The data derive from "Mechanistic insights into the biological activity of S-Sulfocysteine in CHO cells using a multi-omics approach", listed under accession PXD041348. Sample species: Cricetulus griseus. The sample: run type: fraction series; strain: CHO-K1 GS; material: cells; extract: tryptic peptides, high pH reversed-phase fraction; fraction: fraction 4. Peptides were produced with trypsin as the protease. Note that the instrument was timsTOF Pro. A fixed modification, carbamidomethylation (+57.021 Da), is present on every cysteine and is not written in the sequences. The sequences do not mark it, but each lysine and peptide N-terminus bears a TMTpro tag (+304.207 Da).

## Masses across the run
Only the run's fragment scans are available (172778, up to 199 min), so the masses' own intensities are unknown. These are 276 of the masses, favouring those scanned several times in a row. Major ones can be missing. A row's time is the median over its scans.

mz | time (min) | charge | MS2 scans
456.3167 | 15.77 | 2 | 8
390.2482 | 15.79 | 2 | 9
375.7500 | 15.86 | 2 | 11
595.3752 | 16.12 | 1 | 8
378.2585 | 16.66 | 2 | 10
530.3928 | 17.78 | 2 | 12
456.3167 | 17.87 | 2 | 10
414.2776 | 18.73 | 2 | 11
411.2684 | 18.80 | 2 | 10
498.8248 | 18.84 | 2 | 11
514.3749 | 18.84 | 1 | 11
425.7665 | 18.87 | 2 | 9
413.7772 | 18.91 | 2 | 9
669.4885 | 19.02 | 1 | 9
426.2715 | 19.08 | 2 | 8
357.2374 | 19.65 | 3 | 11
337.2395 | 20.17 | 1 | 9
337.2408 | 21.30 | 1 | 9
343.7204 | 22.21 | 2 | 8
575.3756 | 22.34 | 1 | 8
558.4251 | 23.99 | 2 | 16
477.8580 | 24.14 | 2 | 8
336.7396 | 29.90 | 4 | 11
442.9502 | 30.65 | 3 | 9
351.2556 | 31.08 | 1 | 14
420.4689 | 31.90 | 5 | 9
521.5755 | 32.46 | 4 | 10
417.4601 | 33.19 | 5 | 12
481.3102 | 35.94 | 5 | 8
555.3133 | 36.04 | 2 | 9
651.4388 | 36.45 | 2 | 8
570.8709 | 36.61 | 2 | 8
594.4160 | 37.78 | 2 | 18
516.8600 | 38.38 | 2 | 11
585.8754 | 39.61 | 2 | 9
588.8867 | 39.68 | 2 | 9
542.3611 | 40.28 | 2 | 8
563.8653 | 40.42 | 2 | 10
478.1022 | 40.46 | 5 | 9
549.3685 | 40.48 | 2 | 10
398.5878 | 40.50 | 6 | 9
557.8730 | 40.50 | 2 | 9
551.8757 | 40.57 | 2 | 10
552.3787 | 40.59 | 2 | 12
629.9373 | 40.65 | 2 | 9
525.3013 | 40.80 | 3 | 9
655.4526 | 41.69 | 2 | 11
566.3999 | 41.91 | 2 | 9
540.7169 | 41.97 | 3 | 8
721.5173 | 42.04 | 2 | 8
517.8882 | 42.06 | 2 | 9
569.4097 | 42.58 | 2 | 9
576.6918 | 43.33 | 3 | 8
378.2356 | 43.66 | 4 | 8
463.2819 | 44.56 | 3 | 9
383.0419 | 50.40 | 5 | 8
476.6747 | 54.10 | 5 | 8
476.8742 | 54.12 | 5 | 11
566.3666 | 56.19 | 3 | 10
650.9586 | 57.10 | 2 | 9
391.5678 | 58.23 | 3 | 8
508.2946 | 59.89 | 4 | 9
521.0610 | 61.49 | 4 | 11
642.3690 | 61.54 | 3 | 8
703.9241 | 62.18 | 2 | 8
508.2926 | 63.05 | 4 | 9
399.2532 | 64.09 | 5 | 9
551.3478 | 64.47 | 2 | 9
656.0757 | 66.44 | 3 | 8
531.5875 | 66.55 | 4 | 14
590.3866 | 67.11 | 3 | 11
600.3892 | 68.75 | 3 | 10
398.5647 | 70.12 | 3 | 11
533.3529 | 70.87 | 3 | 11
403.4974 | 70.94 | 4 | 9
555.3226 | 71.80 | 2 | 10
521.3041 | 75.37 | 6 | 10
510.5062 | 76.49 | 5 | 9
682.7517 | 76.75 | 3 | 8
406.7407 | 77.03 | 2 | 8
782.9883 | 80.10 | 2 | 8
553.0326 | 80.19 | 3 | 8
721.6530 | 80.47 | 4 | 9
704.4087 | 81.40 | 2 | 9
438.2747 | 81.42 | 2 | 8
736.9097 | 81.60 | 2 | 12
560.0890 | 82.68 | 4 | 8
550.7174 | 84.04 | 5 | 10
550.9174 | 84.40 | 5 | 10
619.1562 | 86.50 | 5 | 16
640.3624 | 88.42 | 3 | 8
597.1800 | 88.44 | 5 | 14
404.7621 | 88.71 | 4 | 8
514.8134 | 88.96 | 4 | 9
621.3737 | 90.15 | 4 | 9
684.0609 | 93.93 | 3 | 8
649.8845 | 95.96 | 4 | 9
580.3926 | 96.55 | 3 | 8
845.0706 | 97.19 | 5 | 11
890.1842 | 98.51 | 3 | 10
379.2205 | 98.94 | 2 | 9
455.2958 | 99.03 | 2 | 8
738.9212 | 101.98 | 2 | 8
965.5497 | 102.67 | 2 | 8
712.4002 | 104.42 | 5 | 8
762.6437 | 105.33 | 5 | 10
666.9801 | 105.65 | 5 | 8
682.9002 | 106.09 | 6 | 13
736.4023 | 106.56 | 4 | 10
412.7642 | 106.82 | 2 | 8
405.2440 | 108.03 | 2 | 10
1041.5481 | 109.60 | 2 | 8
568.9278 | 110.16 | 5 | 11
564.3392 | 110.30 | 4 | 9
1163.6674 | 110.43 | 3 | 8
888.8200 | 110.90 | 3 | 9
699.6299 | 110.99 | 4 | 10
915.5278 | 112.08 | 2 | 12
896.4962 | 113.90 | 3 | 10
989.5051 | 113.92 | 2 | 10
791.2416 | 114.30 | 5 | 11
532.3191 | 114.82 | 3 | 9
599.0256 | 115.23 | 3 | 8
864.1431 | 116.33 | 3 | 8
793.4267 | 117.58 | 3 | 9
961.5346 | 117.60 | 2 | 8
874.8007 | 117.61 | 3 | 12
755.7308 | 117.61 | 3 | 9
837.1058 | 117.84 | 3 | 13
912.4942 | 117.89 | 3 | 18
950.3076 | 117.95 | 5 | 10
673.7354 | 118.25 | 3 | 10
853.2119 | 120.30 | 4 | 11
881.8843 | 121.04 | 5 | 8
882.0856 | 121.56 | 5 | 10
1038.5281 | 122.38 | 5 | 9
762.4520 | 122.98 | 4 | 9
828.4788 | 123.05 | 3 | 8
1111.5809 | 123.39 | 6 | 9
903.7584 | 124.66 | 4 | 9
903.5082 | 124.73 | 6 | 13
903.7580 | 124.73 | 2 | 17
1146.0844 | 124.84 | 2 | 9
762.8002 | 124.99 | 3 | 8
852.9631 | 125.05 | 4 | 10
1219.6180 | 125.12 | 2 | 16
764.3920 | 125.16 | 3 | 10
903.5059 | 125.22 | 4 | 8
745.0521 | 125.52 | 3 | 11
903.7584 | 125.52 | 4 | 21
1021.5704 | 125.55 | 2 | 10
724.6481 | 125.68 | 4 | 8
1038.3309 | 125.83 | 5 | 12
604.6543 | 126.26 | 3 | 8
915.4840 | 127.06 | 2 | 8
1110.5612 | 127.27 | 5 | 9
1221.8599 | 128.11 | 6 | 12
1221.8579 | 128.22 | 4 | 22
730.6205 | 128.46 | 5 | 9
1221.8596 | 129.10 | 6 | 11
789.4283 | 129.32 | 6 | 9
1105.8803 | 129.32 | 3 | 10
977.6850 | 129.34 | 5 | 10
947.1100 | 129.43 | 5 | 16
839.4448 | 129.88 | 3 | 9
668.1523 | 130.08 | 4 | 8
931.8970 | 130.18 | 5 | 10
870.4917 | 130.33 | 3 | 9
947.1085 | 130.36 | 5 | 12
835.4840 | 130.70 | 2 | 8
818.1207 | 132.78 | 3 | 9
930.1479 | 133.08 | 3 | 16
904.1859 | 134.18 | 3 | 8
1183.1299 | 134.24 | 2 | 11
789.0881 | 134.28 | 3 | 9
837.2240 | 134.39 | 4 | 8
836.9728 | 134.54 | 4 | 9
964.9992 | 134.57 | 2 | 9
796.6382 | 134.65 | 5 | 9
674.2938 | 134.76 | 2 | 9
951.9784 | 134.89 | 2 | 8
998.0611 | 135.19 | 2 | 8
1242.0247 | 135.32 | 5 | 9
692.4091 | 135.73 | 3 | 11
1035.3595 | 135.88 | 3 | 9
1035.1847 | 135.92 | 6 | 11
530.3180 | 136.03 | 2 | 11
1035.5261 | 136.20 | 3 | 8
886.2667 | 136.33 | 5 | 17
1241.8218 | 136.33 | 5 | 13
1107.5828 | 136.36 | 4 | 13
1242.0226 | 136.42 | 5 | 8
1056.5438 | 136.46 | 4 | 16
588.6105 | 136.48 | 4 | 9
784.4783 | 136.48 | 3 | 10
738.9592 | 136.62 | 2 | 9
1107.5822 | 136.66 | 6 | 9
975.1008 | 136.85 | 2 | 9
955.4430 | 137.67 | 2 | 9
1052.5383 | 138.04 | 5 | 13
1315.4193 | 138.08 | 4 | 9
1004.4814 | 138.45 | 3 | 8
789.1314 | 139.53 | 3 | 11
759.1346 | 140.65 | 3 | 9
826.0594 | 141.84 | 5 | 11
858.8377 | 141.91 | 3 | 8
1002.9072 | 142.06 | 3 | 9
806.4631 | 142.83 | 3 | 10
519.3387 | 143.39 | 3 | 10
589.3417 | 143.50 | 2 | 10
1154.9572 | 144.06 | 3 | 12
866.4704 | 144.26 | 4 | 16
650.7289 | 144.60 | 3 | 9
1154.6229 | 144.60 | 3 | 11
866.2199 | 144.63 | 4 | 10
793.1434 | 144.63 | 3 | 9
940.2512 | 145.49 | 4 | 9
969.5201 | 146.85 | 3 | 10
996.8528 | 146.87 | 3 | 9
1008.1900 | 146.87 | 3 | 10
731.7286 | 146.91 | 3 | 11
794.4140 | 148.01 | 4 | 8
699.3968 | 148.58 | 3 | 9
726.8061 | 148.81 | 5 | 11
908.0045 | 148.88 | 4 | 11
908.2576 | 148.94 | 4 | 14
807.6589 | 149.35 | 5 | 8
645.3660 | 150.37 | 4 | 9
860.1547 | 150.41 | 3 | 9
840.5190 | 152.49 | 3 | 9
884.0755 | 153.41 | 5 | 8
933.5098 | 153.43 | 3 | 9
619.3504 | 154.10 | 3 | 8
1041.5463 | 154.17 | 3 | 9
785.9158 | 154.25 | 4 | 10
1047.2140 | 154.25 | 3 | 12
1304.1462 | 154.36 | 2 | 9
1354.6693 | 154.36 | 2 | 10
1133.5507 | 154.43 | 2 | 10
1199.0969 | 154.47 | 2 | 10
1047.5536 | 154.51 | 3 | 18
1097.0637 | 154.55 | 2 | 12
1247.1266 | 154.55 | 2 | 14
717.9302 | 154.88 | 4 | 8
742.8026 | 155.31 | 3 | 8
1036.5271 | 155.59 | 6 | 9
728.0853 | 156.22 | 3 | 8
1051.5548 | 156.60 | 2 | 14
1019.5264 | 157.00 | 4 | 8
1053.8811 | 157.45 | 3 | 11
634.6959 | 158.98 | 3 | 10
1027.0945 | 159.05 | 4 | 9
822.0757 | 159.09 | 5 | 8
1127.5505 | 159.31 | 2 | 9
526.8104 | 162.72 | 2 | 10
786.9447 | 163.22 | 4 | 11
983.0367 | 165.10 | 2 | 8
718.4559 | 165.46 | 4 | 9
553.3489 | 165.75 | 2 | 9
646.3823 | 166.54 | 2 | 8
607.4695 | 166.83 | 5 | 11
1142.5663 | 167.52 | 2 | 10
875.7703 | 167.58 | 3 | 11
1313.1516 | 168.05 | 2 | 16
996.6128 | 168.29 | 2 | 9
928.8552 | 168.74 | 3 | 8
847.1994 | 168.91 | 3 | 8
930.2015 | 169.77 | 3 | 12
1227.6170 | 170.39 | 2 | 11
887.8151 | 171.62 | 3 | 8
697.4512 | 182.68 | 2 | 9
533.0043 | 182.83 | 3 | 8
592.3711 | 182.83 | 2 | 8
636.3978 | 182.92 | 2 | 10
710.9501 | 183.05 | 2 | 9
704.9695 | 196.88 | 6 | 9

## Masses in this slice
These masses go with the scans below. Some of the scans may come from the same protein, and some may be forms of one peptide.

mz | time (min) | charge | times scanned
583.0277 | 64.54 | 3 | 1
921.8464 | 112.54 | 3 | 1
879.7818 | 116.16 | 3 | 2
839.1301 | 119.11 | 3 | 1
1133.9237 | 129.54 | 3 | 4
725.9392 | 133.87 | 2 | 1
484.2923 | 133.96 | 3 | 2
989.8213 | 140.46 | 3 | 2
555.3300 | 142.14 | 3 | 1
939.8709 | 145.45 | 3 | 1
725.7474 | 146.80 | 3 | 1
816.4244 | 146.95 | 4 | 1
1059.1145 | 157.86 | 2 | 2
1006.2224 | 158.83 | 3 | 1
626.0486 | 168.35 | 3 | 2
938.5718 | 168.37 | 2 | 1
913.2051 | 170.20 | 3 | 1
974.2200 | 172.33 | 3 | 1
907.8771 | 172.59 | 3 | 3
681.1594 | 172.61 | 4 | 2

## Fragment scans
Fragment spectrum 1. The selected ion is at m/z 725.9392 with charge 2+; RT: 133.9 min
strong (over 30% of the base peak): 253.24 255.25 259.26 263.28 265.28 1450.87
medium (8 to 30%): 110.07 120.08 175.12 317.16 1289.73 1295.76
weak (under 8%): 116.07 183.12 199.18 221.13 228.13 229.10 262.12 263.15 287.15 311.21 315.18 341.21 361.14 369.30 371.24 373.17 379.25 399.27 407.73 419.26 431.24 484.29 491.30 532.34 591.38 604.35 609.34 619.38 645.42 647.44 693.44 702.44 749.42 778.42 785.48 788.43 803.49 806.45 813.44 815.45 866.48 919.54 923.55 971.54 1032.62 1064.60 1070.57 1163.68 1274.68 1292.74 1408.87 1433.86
Labelled peaks: 175.12 (y1 +R), 749.42 (y6), 806.45 (y7 +G), 919.54 (y8 +L), 1032.62 (y9 +L), 419.26 (b1 +N), 532.34 (b2 +L), 645.42 (b3 +L), 702.44 (b4 +G), 803.49 (b5 +T), 1064.60 (b7 +FN), 1163.68 (b8 +V), 484.29 (y4-NH3), 788.43 (y7-H2O), 785.48 (b5-H2O), 1450.87 (parent), 120.08 (imm F)
Best candidate: NLLGTFNVIR
Confidence: probable

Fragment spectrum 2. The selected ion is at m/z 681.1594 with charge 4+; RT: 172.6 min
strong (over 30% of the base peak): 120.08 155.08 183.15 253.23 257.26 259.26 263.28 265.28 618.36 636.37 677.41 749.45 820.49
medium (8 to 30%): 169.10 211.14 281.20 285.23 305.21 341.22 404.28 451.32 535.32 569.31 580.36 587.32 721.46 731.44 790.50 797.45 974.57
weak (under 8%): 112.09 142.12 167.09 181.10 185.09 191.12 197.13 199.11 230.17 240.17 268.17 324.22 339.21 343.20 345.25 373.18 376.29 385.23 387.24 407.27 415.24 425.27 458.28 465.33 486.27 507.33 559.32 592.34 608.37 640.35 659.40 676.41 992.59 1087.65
Labelled peaks: 451.32 (y1 +K), 580.36 (y2 +E), 677.41 (y3 +P), 339.21 (y3(2+)), 790.50 (y4 +L), 992.59 (y6 +TT), 404.28 (b1 +V), 535.32 (b2 +M), 636.37 (b3 +T), 749.45 (b4 +I), 820.49 (b5 +A), 974.57 (b7 +PG), 1087.65 (b8 +L), 659.40 (y3-H2O), 387.24 (y4-NH3(2+)), 618.36 (b3-H2O), 731.44 (b4-H2O), 376.29 (a1), 507.33 (a2), 608.37 (a3), 721.46 (a4), 268.17 (internal-PGL), 425.27 (internal-TPLL), 486.27 (internal-PGLFA), 587.32 (internal-PGLFAT), 120.08 (imm F), 305.21 (tag ion)
Best candidate: VMTIAPGLFATPLLTTLPEK
Confidence: secure

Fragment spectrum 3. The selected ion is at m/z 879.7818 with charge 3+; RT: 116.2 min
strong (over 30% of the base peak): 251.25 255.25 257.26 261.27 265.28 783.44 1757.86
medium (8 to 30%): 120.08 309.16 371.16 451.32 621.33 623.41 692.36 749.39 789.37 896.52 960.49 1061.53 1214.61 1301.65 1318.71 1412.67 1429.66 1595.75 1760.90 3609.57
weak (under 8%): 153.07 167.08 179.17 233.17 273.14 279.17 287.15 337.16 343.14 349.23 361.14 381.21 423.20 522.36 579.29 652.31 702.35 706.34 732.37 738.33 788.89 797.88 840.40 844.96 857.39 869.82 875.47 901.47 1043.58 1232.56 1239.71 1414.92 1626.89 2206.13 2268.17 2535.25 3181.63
Labelled peaks: 451.32 (y1 +K), 522.36 (y2 +A), 623.41 (y3 +T), 783.44 (y4 +C), 896.52 (y5 +I), 1043.58 (y6 +F), 1318.71 (y8 +QF), 621.33 (b3 +MAN), 749.39 (b5 +AG), 960.49 (b7 +PN), 1061.53 (b8 +T), 732.37 (b5-NH3), 1214.61 (b10-H2O), 1429.66 (b12-H2O), 423.20 (internal-QFF), 120.08 (imm F)
Best candidate: MANAGPNTNGSQFFICTAK
Confidence: secure

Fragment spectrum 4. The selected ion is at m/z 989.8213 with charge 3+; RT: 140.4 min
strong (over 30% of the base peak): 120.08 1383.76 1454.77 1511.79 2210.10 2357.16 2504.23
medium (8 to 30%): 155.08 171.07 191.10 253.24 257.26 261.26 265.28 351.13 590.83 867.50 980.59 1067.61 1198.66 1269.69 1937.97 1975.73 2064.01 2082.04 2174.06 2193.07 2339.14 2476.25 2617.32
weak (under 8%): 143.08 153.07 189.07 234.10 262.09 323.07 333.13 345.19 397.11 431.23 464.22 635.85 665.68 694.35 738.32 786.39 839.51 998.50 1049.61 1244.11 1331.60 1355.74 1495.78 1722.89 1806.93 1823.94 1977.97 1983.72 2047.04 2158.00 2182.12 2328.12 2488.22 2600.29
Labelled peaks: 191.10 (y2 +TA), 351.13 (y3 +C), 464.22 (y4 +I), 867.50 (b6), 980.59 (b7 +L), 1067.61 (b8 +S), 1198.66 (b9 +M), 1269.69 (b10 +A), 1383.76 (b11 +N), 1454.77 (b12 +A), 1511.79 (b13 +G), 1722.89 (b15 +PN), 1823.94 (b16 +T), 1937.97 (b17 +N), 2082.04 (b19 +GS), 2210.10 (b20 +Q), 2357.16 (b21 +F), 2504.23 (b22 +F), 2617.32 (b23 +I), 333.13 (y3-H2O), 1049.61 (b8-H2O), 590.83 (b9-H2O(2+)), 1806.93 (b16-NH3), 1977.97 (b18-NH3), 2064.01 (b19-H2O), 2193.07 (b20-NH3), 2339.14 (b21-H2O), 1244.11 (b22-NH3(2+)), 2600.29 (b23-NH3), 839.51 (a6), 1355.74 (a11), 2476.25 (a22), 155.08 (internal-GP), 262.09 (internal-CT), 120.08 (imm F)
Best candidate: HTGPGILSMANAGPNTNGSQFFICTA
Confidence: secure

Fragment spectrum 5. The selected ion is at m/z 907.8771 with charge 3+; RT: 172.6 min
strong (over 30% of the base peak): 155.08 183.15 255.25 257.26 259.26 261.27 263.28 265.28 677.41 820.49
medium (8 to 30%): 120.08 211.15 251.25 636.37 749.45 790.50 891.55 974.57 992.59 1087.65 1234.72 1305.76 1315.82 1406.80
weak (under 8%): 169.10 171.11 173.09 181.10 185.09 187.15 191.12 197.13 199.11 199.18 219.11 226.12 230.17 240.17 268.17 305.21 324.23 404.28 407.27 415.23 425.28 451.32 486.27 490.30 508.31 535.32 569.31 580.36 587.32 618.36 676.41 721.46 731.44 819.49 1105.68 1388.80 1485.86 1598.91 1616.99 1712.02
Same neutral mass as scan 2, in a different charge state and at about the same time. Shared peaks include that scan's b5, b7, b8, y1, y2, y3, y4 and y6.
Labelled peaks: 451.32 (y1 +K), 580.36 (y2 +E), 677.41 (y3 +P), 790.50 (y4 +L), 891.55 (y5 +T), 992.59 (y6 +T), 1105.68 (y7 +L), 1315.82 (y9 +PL), 404.28 (b1 +V), 535.32 (b2 +M), 636.37 (b3 +T), 749.45 (b4 +I), 820.49 (b5 +A), 974.57 (b7 +PG), 1087.65 (b8 +L), 1234.72 (b9 +F), 1305.76 (b10 +A), 1406.80 (b11 +T), 618.36 (b3-H2O), 731.44 (b4-H2O), 1388.80 (b11-H2O), 1485.86 (b12-H2O), 1712.02 (b14-H2O), 721.46 (a4), 155.08 (internal-PG), 169.10 (internal-AP), 171.11 (internal-GL), 173.09 (internal-AT), 181.10 (internal-TP-H2O), 183.15 (internal-PL-CO), 191.12 (internal-FA-CO), 199.11 (internal-TP), 211.15 (internal-PL), 219.11 (internal-FA), 226.12 (internal-APG), 268.17 (internal-PGL), 324.23 (internal-PLL), 415.23 (internal-PGLF), 425.28 (internal-TPLL), 486.27 (internal-PGLFA), 587.32 (internal-PGLFAT), 120.08 (imm F), 305.21 (tag ion)
Best candidate: VMTIAPGLFATPLLTTLPEK
Confidence: secure

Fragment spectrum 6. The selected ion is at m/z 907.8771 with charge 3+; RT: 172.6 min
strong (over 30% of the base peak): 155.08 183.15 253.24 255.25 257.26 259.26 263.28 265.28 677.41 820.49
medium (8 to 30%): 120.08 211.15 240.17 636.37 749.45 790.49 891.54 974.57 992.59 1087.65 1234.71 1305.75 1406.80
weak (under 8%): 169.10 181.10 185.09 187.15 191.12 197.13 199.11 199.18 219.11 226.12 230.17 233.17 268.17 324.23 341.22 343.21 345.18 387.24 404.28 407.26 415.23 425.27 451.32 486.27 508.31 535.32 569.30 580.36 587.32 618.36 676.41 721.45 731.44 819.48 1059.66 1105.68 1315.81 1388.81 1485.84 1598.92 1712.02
Same precursor as scan 5 and at about the same time. The peaks in common include scan 5's y1, y2, y3, y4, y5, y6, y7 and y9.
Labelled peaks: 451.32 (y1 +K), 580.36 (y2 +E), 677.41 (y3 +P), 790.49 (y4 +L), 891.54 (y5 +T), 992.59 (y6 +T), 1105.68 (y7 +L), 1315.81 (y9 +PL), 404.28 (b1 +V), 535.32 (b2 +M), 636.37 (b3 +T), 749.45 (b4 +I), 820.49 (b5 +A), 974.57 (b7 +PG), 1087.65 (b8 +L), 1234.71 (b9 +F), 1305.75 (b10 +A), 1406.80 (b11 +T), 387.24 (y4-NH3(2+)), 618.36 (b3-H2O), 731.44 (b4-H2O), 1485.84 (b12-H2O), 1598.92 (b13-H2O), 1712.02 (b14-H2O), 721.45 (a4), 1059.66 (a8), 181.10 (internal-TP-H2O), 199.11 (internal-TP), 219.11 (internal-FA), 226.12 (internal-APG), 268.17 (internal-PGL), 324.23 (internal-PLL), 415.23 (internal-PGLF), 425.27 (internal-TPLL), 486.27 (internal-PGLFA), 587.32 (internal-PGLFAT), 120.08 (imm F)
Best candidate: VMTIAPGLFATPLLTTLPEK
Confidence: secure

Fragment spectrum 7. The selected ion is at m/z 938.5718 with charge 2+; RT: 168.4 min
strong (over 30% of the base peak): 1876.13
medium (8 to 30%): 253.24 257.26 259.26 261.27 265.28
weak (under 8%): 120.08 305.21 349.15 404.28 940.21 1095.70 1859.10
Labelled peaks: 404.28 (b1 +V), 1876.13 (parent), 120.08 (imm F), 305.21 (tag ion)
Best candidate: VLNVNLLGTFNVIR
Confidence: uncertain

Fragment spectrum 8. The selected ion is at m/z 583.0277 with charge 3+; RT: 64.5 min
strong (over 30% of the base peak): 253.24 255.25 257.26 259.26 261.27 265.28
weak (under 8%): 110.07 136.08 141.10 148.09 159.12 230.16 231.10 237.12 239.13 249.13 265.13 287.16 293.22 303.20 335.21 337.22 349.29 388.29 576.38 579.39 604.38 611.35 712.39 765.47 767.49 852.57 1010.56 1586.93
Labelled peaks: 611.35 (y2 +CK), 712.39 (y3 +T), 1010.56 (y6 +ANL)
Best candidate: KANLTCK
Confidence: probable

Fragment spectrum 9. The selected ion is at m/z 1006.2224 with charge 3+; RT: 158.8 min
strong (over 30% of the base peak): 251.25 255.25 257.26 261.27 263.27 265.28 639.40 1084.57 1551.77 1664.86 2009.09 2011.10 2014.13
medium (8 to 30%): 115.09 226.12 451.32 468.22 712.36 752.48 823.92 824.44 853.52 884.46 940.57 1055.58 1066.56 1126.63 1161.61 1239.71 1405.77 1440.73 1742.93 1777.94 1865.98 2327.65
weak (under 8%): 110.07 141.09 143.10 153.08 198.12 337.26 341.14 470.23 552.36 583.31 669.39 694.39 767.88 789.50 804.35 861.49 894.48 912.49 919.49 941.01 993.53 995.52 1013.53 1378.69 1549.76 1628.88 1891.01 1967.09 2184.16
Labelled peaks: 451.32 (y1 +K), 552.36 (y2 +T), 639.40 (y3 +S), 752.48 (y4 +I), 853.52 (y5 +T), 940.57 (y6 +S), 1055.58 (y7 +D), 1126.63 (y8 +A), 1239.71 (y9 +L), 712.36 (b3 +FEM), 912.49 (b5 +LS), 1013.53 (b6 +T), 1084.57 (b7 +A), 1551.77 (b11), 1664.86 (b12 +L), 1777.94 (b13 +L), 1891.01 (b14 +L), 894.48 (b5-H2O), 995.52 (b6-H2O), 1066.56 (b7-H2O), 468.22 (internal-PQNQ), 694.39 (internal-PQNQLL)
Best candidate: FEMLSTAPQNQLLLADSTISTK
Confidence: secure

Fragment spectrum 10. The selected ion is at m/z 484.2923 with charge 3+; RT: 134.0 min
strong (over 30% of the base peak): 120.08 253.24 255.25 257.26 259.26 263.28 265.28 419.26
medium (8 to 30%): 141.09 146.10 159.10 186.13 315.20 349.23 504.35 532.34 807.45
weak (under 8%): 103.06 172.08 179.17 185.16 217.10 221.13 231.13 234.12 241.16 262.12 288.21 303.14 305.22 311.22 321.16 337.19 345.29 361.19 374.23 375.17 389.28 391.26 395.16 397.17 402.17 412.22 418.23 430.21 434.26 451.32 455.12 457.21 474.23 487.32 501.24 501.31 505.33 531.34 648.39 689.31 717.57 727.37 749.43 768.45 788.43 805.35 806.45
The same neutral mass as scan 1, at another charge and at about the same time. The peaks in common include scan 1's b1, b2, y6 and y7.
Labelled peaks: 288.21 (y2 +IR), 501.31 (y4 +NV), 648.39 (y5 +F), 749.43 (y6 +T), 806.45 (y7 +G), 419.26 (b1 +N), 532.34 (b2 +L), 788.43 (y7-H2O), 391.26 (a1), 504.35 (a2), 361.19 (internal-FNV), 120.08 (imm F)
Best candidate: NLLGTFNVIR
Confidence: favoured

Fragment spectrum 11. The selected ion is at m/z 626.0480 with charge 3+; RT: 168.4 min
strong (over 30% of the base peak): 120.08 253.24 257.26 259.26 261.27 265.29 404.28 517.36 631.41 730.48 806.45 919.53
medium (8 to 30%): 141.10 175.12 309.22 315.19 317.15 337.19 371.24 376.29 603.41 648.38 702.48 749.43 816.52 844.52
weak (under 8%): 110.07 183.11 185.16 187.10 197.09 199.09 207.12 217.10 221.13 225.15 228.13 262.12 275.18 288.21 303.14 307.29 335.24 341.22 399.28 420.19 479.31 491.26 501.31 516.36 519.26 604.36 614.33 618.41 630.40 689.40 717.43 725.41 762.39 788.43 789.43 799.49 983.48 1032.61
Compared with scan 1, this peptide measures about 425.26 Da heavier. Recurring here: that scan's y6, y7, y8 and y9. Shifted by that mass: that scan's b1 to 844.52 (b5 here).
Labelled peaks: 501.31 (y4), 648.38 (y5 +F), 749.43 (y6 +T), 806.45 (y7 +G), 919.53 (y8 +L), 1032.61 (y9 +L), 404.28 (b1 +V), 517.36 (b2 +L), 631.41 (b3 +N), 730.48 (b4 +V), 844.52 (b5 +N), 788.43 (y7-H2O), 789.43 (y7-NH3), 376.29 (a1), 603.41 (a3), 702.48 (a4), 816.52 (a5), 228.13 (internal-LN), 262.12 (internal-FN), 341.22 (internal-NLL), 420.19 (internal-GTFN), 120.08 (imm F)
Best candidate: VLNVNLLGTFNVIR
Confidence: secure

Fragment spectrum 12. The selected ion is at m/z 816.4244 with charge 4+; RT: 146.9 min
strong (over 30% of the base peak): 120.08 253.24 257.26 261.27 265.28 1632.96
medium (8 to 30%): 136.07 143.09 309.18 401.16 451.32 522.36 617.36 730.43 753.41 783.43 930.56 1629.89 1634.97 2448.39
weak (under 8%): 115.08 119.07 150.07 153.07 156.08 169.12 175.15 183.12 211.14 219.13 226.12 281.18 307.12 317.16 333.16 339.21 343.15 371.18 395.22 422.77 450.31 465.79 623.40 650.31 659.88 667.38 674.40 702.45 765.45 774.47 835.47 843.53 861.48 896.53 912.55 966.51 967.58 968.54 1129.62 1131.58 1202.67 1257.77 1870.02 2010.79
Relative to scan 3, this peptide measures about 625.34 Da heavier. The peaks in common include that scan's y1, y2, y3, y4 and y5.
Labelled peaks: 451.32 (y1 +K), 522.36 (y2 +A), 623.40 (y3 +T), 783.43 (y4 +C), 896.53 (y5 +I), 617.36 (b4), 730.43 (b5 +I), 843.53 (b6 +L), 930.56 (b7 +S), 912.55 (b7-H2O), 702.45 (a5), 120.08 (imm F)
Best candidate: TGPGILSMANAGPNTNGSQFFICTAK
Confidence: probable

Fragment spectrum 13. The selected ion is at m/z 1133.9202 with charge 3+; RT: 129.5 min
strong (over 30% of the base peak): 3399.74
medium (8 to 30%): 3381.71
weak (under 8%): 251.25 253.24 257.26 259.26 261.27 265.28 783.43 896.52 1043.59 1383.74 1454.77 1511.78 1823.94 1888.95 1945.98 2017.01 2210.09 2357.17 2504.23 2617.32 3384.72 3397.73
Compared with scan 4, the neutral mass is about 432.30 Da heavier. Recurring here: scan 4's b11, b12, b16, b20, b21, b22 and b23. Moved by the same mass: that scan's y3 to 783.43 (y4 here), y4 to 896.52 (y5 here).
Labelled peaks: 783.43 (y4), 896.52 (y5 +I), 1043.59 (y6 +F), 1888.95 (y14), 1945.98 (y15 +G), 2017.01 (y16 +A), 1383.74 (b11), 1454.77 (b12 +A), 1823.94 (b16), 2210.09 (b20), 2357.17 (b21 +F), 2504.23 (b22 +F), 2617.32 (b23 +I), 3399.74 (parent)
Best candidate: HTGPGILSMANAGPNTNGSQFFICTAK
Confidence: probable

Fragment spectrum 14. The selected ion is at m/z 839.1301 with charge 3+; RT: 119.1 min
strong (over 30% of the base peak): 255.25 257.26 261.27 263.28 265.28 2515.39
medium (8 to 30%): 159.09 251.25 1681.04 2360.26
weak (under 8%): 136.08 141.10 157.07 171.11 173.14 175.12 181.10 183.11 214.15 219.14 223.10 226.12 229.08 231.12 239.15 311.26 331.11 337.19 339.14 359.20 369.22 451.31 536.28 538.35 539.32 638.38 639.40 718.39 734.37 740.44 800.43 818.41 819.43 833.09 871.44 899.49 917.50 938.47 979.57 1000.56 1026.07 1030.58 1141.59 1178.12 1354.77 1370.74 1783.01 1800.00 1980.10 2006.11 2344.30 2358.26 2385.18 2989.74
Labelled peaks: 175.12 (y1 +R), 226.12 (y3(2+) +FE), 718.39 (y6 +PAV), 1980.10 (y18), 1026.07 (y19(2+) +A), 536.28 (b2 +CA), 734.37 (b4 +PT), 899.49 (b14(2+)), 1141.59 (b9-H2O), 2515.39 (parent)
Best candidate: CAPTPAGLSLQLQRPAVFER
Confidence: favoured

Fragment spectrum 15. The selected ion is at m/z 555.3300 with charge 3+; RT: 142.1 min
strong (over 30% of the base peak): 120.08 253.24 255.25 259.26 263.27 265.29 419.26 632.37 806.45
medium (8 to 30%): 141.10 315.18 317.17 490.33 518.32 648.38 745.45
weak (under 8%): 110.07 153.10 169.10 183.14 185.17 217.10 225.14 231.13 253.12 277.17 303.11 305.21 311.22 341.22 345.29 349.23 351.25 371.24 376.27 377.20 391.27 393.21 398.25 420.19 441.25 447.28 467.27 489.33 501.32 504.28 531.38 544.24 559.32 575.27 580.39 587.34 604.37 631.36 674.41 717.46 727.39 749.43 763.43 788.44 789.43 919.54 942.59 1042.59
Relative to scan 11, this peptide measures about 212.15 Da lighter. The peaks in common include that scan's y4, y5, y6, y7 and y8. Shifted by that mass: that scan's b3 to 419.26 (b1 here), b4 to 518.32 (b2 here), b5 to 632.37 (b3 here).
Labelled peaks: 501.32 (y4), 648.38 (y5 +F), 749.43 (y6 +T), 806.45 (y7 +G), 919.54 (y8 +L), 419.26 (b1 +N), 518.32 (b2 +V), 632.37 (b3 +N), 745.45 (b4 +L), 631.36 (y5-NH3), 788.44 (y7-H2O), 789.43 (y7-NH3), 391.27 (a1), 490.33 (a2), 604.37 (a3), 717.46 (a4), 341.22 (internal-NLL), 420.19 (internal-GTFN), 120.08 (imm F), 305.21 (tag ion)
Best candidate: NVNLLGTFNVIR
Confidence: secure

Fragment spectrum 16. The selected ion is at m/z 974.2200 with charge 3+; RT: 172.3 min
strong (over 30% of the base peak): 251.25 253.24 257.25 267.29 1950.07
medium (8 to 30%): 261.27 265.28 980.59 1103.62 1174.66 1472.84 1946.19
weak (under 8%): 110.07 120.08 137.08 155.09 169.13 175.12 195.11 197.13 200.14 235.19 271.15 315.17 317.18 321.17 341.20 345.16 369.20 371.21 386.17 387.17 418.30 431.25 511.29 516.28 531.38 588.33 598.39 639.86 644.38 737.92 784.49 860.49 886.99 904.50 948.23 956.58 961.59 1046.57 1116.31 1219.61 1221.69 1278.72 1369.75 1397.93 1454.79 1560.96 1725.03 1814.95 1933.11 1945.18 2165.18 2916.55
Labelled peaks: 598.39 (y2 +FK), 980.59 (y5 +PVW), 1221.69 (y8 +PGS), 1278.72 (y9 +G), 639.86 (y9(2+)), 418.30 (b1 +L), 1103.62 (b8), 1174.66 (b9 +A), 1472.84 (b12 +LNA), 956.58 (b7-H2O), 1454.79 (b12-H2O), 120.08 (imm F)
Best candidate: LGVGETLEALNAAVGPGSPVWFK
Confidence: probable

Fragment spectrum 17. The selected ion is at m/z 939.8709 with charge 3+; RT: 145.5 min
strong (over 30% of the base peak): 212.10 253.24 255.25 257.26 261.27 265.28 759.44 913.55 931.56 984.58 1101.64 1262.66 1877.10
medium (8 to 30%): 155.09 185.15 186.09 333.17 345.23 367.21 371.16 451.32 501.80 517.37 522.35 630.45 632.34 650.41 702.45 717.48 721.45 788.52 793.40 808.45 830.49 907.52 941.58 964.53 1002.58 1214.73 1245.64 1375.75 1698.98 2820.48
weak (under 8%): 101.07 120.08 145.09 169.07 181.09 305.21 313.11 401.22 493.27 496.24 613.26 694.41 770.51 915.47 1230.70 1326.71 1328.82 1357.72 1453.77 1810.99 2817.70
Labelled peaks: 451.32 (y1 +K), 522.35 (y2 +A), 650.41 (y3 +Q), 721.45 (y4 +A), 907.52 (y6 +GE), 964.53 (y7 +G), 1262.66 (y10 +PNS), 1375.75 (y11 +L), 517.37 (b2 +LV), 702.45 (b4 +GQ), 830.49 (b6 +GA), 931.56 (b7 +T), 1002.58 (b8 +A), 1101.64 (b9 +V), 1214.73 (b10 +L), 1245.64 (y10-NH3), 1357.72 (y11-H2O), 913.55 (b7-H2O), 984.58 (b8-H2O)
Best candidate: LVGQGATAVLLDLPNSGGEAQAK
Confidence: secure
Probable co-eluting peptide: VIISAPSADAPMFVM[Oxidation]GVNQDK/3 at m/z 938.84, with 630.45 (b3), 717.48 (b4), 788.52 (b5), 808.45 (y4)

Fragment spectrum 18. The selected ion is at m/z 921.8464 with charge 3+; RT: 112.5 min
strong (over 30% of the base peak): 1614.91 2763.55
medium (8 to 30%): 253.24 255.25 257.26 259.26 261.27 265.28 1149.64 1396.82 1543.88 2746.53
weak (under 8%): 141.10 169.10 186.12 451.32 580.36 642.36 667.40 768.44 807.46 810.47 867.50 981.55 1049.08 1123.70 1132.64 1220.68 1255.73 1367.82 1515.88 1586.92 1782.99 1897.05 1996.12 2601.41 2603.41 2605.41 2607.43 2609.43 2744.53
Labelled peaks: 451.32 (y1 +K), 580.36 (y2 +E), 667.40 (y3 +S), 768.44 (y4 +T), 867.50 (y5 +V), 981.55 (y6 +N), 1149.64 (y8 +PA), 1220.68 (y9 +A), 1123.70 (b5), 642.36 (b6(2+) +C), 1396.82 (b7 +L), 1543.88 (b8 +F), 1614.91 (b9 +A), 1782.99 (b11 +PA), 1897.05 (b12 +N), 1996.12 (b13 +V), 1049.08 (b14(2+) +T), 1515.88 (a8), 1586.92 (a9), 2763.55 (parent)
Best candidate: KLGESCLFAPANVTSEK
Confidence: probable

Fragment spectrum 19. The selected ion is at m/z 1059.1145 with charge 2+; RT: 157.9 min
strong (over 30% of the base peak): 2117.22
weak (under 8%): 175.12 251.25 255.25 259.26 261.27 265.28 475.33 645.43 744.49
Labelled peaks: 175.12 (y1 +R), 475.33 (b2 +GL), 645.43 (b4 +VA), 744.49 (b5 +V), 2117.22 (parent)
Best candidate: GLVAVITGGASGLGLATAER
Confidence: uncertain

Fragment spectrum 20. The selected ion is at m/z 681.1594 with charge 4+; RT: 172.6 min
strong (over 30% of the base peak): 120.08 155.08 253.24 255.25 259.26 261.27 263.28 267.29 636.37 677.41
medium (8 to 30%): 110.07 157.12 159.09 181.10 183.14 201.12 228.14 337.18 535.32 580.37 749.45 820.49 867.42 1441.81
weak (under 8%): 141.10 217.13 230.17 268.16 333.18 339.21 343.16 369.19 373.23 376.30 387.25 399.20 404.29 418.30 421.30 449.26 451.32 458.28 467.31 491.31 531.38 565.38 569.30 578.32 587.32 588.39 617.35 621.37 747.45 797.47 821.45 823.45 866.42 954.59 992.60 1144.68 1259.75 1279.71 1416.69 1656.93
The same precursor as scan 2 and at about the same time. Recurring here: scan 2's b3, b4, b5, y1, y2, y3, y3(2+) and y6.
Labelled peaks: 451.32 (y1 +K), 580.37 (y2 +E), 677.41 (y3 +P), 339.21 (y3(2+)), 992.60 (y6 +TTL), 404.29 (b1 +V), 535.32 (b2 +M), 636.37 (b3 +T), 749.45 (b4 +I), 820.49 (b5 +A), 387.25 (y4-NH3(2+)), 268.16 (internal-PGL), 587.32 (internal-PGLFAT), 120.08 (imm F)
Best candidate: VMTIAPGLFATPLLTTLPEK
Confidence: probable

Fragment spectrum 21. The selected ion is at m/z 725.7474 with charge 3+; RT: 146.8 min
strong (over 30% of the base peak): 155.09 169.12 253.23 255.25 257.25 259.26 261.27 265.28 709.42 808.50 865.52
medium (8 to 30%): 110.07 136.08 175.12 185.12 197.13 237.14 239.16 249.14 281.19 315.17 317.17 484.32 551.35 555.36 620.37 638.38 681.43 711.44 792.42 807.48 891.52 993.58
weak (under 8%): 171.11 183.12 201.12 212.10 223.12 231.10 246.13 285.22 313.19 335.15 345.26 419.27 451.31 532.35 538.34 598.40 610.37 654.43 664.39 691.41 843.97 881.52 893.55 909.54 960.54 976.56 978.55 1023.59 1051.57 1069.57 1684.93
Labelled peaks: 175.12 (y1 +R), 484.32 (y4 +PVL), 555.36 (y5 +A), 654.43 (y6 +V), 711.44 (y7 +G), 865.52 (y9 +GP), 993.58 (y10 +Q), 551.35 (b2 +VF), 638.38 (b3 +S), 709.42 (b4 +A), 808.50 (b5 +V), 909.54 (b6 +T), 1069.57 (b7 +C), 538.34 (y5-NH3), 976.56 (y10-NH3), 620.37 (b3-H2O), 691.41 (b4-H2O), 891.52 (b6-H2O), 681.43 (a4), 212.10 (internal-GPG)
Best candidate: VFSAVTCLQGPGVAPVLR
Confidence: secure

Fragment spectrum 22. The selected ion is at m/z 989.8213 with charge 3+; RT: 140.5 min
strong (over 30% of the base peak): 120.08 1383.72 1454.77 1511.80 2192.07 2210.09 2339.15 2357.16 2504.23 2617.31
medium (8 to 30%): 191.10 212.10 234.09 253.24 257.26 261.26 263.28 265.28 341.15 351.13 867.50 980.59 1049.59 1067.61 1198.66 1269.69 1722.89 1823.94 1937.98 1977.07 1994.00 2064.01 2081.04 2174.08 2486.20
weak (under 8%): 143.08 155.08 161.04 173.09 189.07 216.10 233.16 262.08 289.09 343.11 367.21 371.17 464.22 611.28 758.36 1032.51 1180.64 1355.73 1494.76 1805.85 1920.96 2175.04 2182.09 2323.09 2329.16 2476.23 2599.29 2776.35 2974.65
Same precursor as scan 4 and at about the same time. Shared peaks include that scan's b17, b20, b21, b22, b23, y2, y3 and y4.
Labelled peaks: 191.10 (y2 +TA), 351.13 (y3 +C), 464.22 (y4 +I), 611.28 (y5 +F), 758.36 (y6 +F), 867.50 (b6), 980.59 (b7 +L), 1067.61 (b8 +S), 1198.66 (b9 +M), 1269.69 (b10 +A), 1383.72 (b11 +N), 1454.77 (b12 +A), 1511.80 (b13 +G), 1722.89 (b15 +PN), 1823.94 (b16 +T), 1937.98 (b17 +N), 2210.09 (b20 +GSQ), 2357.16 (b21 +F), 2504.23 (b22 +F), 2617.31 (b23 +I), 173.09 (y2-H2O), 1049.59 (b8-H2O), 1180.64 (b9-H2O), 1494.76 (b13-NH3), 1920.96 (b17-NH3), 2064.01 (b19-H2O), 1032.51 (b19-H2O(2+)), 2192.07 (b20-H2O), 2339.15 (b21-H2O), 2486.20 (b22-H2O), 2599.29 (b23-H2O), 2182.09 (a20), 2329.16 (a21), 2476.23 (a22), 155.08 (internal-GP), 212.10 (internal-PN), 216.10 (internal-NT), 234.09 (internal-CT-CO), 262.08 (internal-CT), 120.08 (imm F)
Best candidate: HTGPGILSMANAGPNTNGSQFFICTA
Confidence: secure

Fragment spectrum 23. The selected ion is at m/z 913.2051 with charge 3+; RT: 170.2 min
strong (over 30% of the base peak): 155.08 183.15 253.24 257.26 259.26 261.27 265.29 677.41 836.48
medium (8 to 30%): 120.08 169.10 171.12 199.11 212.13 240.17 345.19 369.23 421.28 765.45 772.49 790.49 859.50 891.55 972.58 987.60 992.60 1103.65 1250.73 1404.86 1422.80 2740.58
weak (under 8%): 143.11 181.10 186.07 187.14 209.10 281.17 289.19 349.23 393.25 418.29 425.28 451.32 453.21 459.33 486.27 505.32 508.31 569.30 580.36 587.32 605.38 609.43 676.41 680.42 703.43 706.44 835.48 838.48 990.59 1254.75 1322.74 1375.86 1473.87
Relative to scan 5, the neutral mass is about 15.98 Da heavier. Shared peaks include that scan's y1, y2, y3, y4, y5 and y6. Shifted by that mass: that scan's b4 to 765.45, b5 to 836.48, b8 to 1103.65, b11 to 1422.80.
Labelled peaks: 451.32 (y1 +K), 580.36 (y2 +E), 677.41 (y3 +P), 790.49 (y4 +L), 891.55 (y5 +T), 992.60 (y6 +T), 765.45 (b4), 836.48 (b5 +A), 1103.65 (b8 +PGL), 1250.73 (b9 +F), 1422.80 (b11 +AT), 772.49 (y4-H2O), 425.28 (internal-TPLL), 486.27 (internal-PGLFA), 587.32 (internal-PGLFAT), 120.08 (imm F)
Best candidate: VM[Oxidation]TIAPGLFATPLLTTLPEK
Confidence: secure

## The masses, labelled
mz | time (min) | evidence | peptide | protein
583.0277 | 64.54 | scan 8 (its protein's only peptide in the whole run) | KANLTCK | Bnip1 (rests on one peptide)
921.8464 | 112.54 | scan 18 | KLGESCLFAPANVTSEK | Hsd17b10
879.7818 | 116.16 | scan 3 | MANAGPNTNGSQFFICTAK | PPIA
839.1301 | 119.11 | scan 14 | CAPTPAGLSLQLQRPAVFER (uncertain) | Dalrd3, if the peptide is right
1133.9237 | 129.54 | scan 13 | HTGPGILSMANAGPNTNGSQFFICTAK | PPIA
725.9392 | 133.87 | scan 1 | NLLGTFNVIR | Hsd17b10
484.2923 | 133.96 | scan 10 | NLLGTFNVIR (uncertain) | Hsd17b10, if the peptide is right
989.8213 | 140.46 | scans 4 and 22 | HTGPGILSMANAGPNTNGSQFFICTA | PPIA
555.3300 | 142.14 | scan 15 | NVNLLGTFNVIR | Hsd17b10
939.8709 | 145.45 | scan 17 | LVGQGATAVLLDLPNSGGEAQAK | Hsd17b10
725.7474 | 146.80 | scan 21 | VFSAVTCLQGPGVAPVLR | Dalrd3
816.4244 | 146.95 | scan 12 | TGPGILSMANAGPNTNGSQFFICTAK | PPIA
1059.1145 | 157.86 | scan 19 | GLVAVITGGASGLGLATAER (uncertain) | Hsd17b10, if the peptide is right
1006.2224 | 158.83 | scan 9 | FEMLSTAPQNQLLLADSTISTK | Dalrd3
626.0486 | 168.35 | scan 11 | VLNVNLLGTFNVIR | Hsd17b10
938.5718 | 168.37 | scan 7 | VLNVNLLGTFNVIR (uncertain) | Hsd17b10, if the peptide is right
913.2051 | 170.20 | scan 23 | VM[Oxidation]TIAPGLFATPLLTTLPEK | Hsd17b10
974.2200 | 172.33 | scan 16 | LGVGETLEALNAAVGPGSPVWFK | Dalrd3
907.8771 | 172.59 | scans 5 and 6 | VMTIAPGLFATPLLTTLPEK | Hsd17b10
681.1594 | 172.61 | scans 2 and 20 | VMTIAPGLFATPLLTTLPEK | Hsd17b10

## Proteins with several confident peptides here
- Scans 1, 2, 5, 6, 11, 15, 17, 18, 20 and 23: 6 peptides of 3-hydroxyacyl-CoA dehydrogenase type-2 (Hsd17b10, G3H7U0). These scans cover residues 30-69, 117-130 and 193-212 of its 261 residues. Scans 7, 10 and 19 may belong here too.
- Scans 3, 4, 12, 13 and 22: 4 peptides of Peptidyl-prolyl cis-trans isomerase A (PPIA, P14851). These scans cover residues 92-118 of its 164 residues.
- Scans 9, 16 and 21: 3 peptides of DALR anticodon-binding domain-containing protein 3 isoform X1 (Dalrd3, A0A9J7H026). These scans cover residues 6-28, 60-77 and 371-392 of its 548 residues. Scan 14 may belong here too.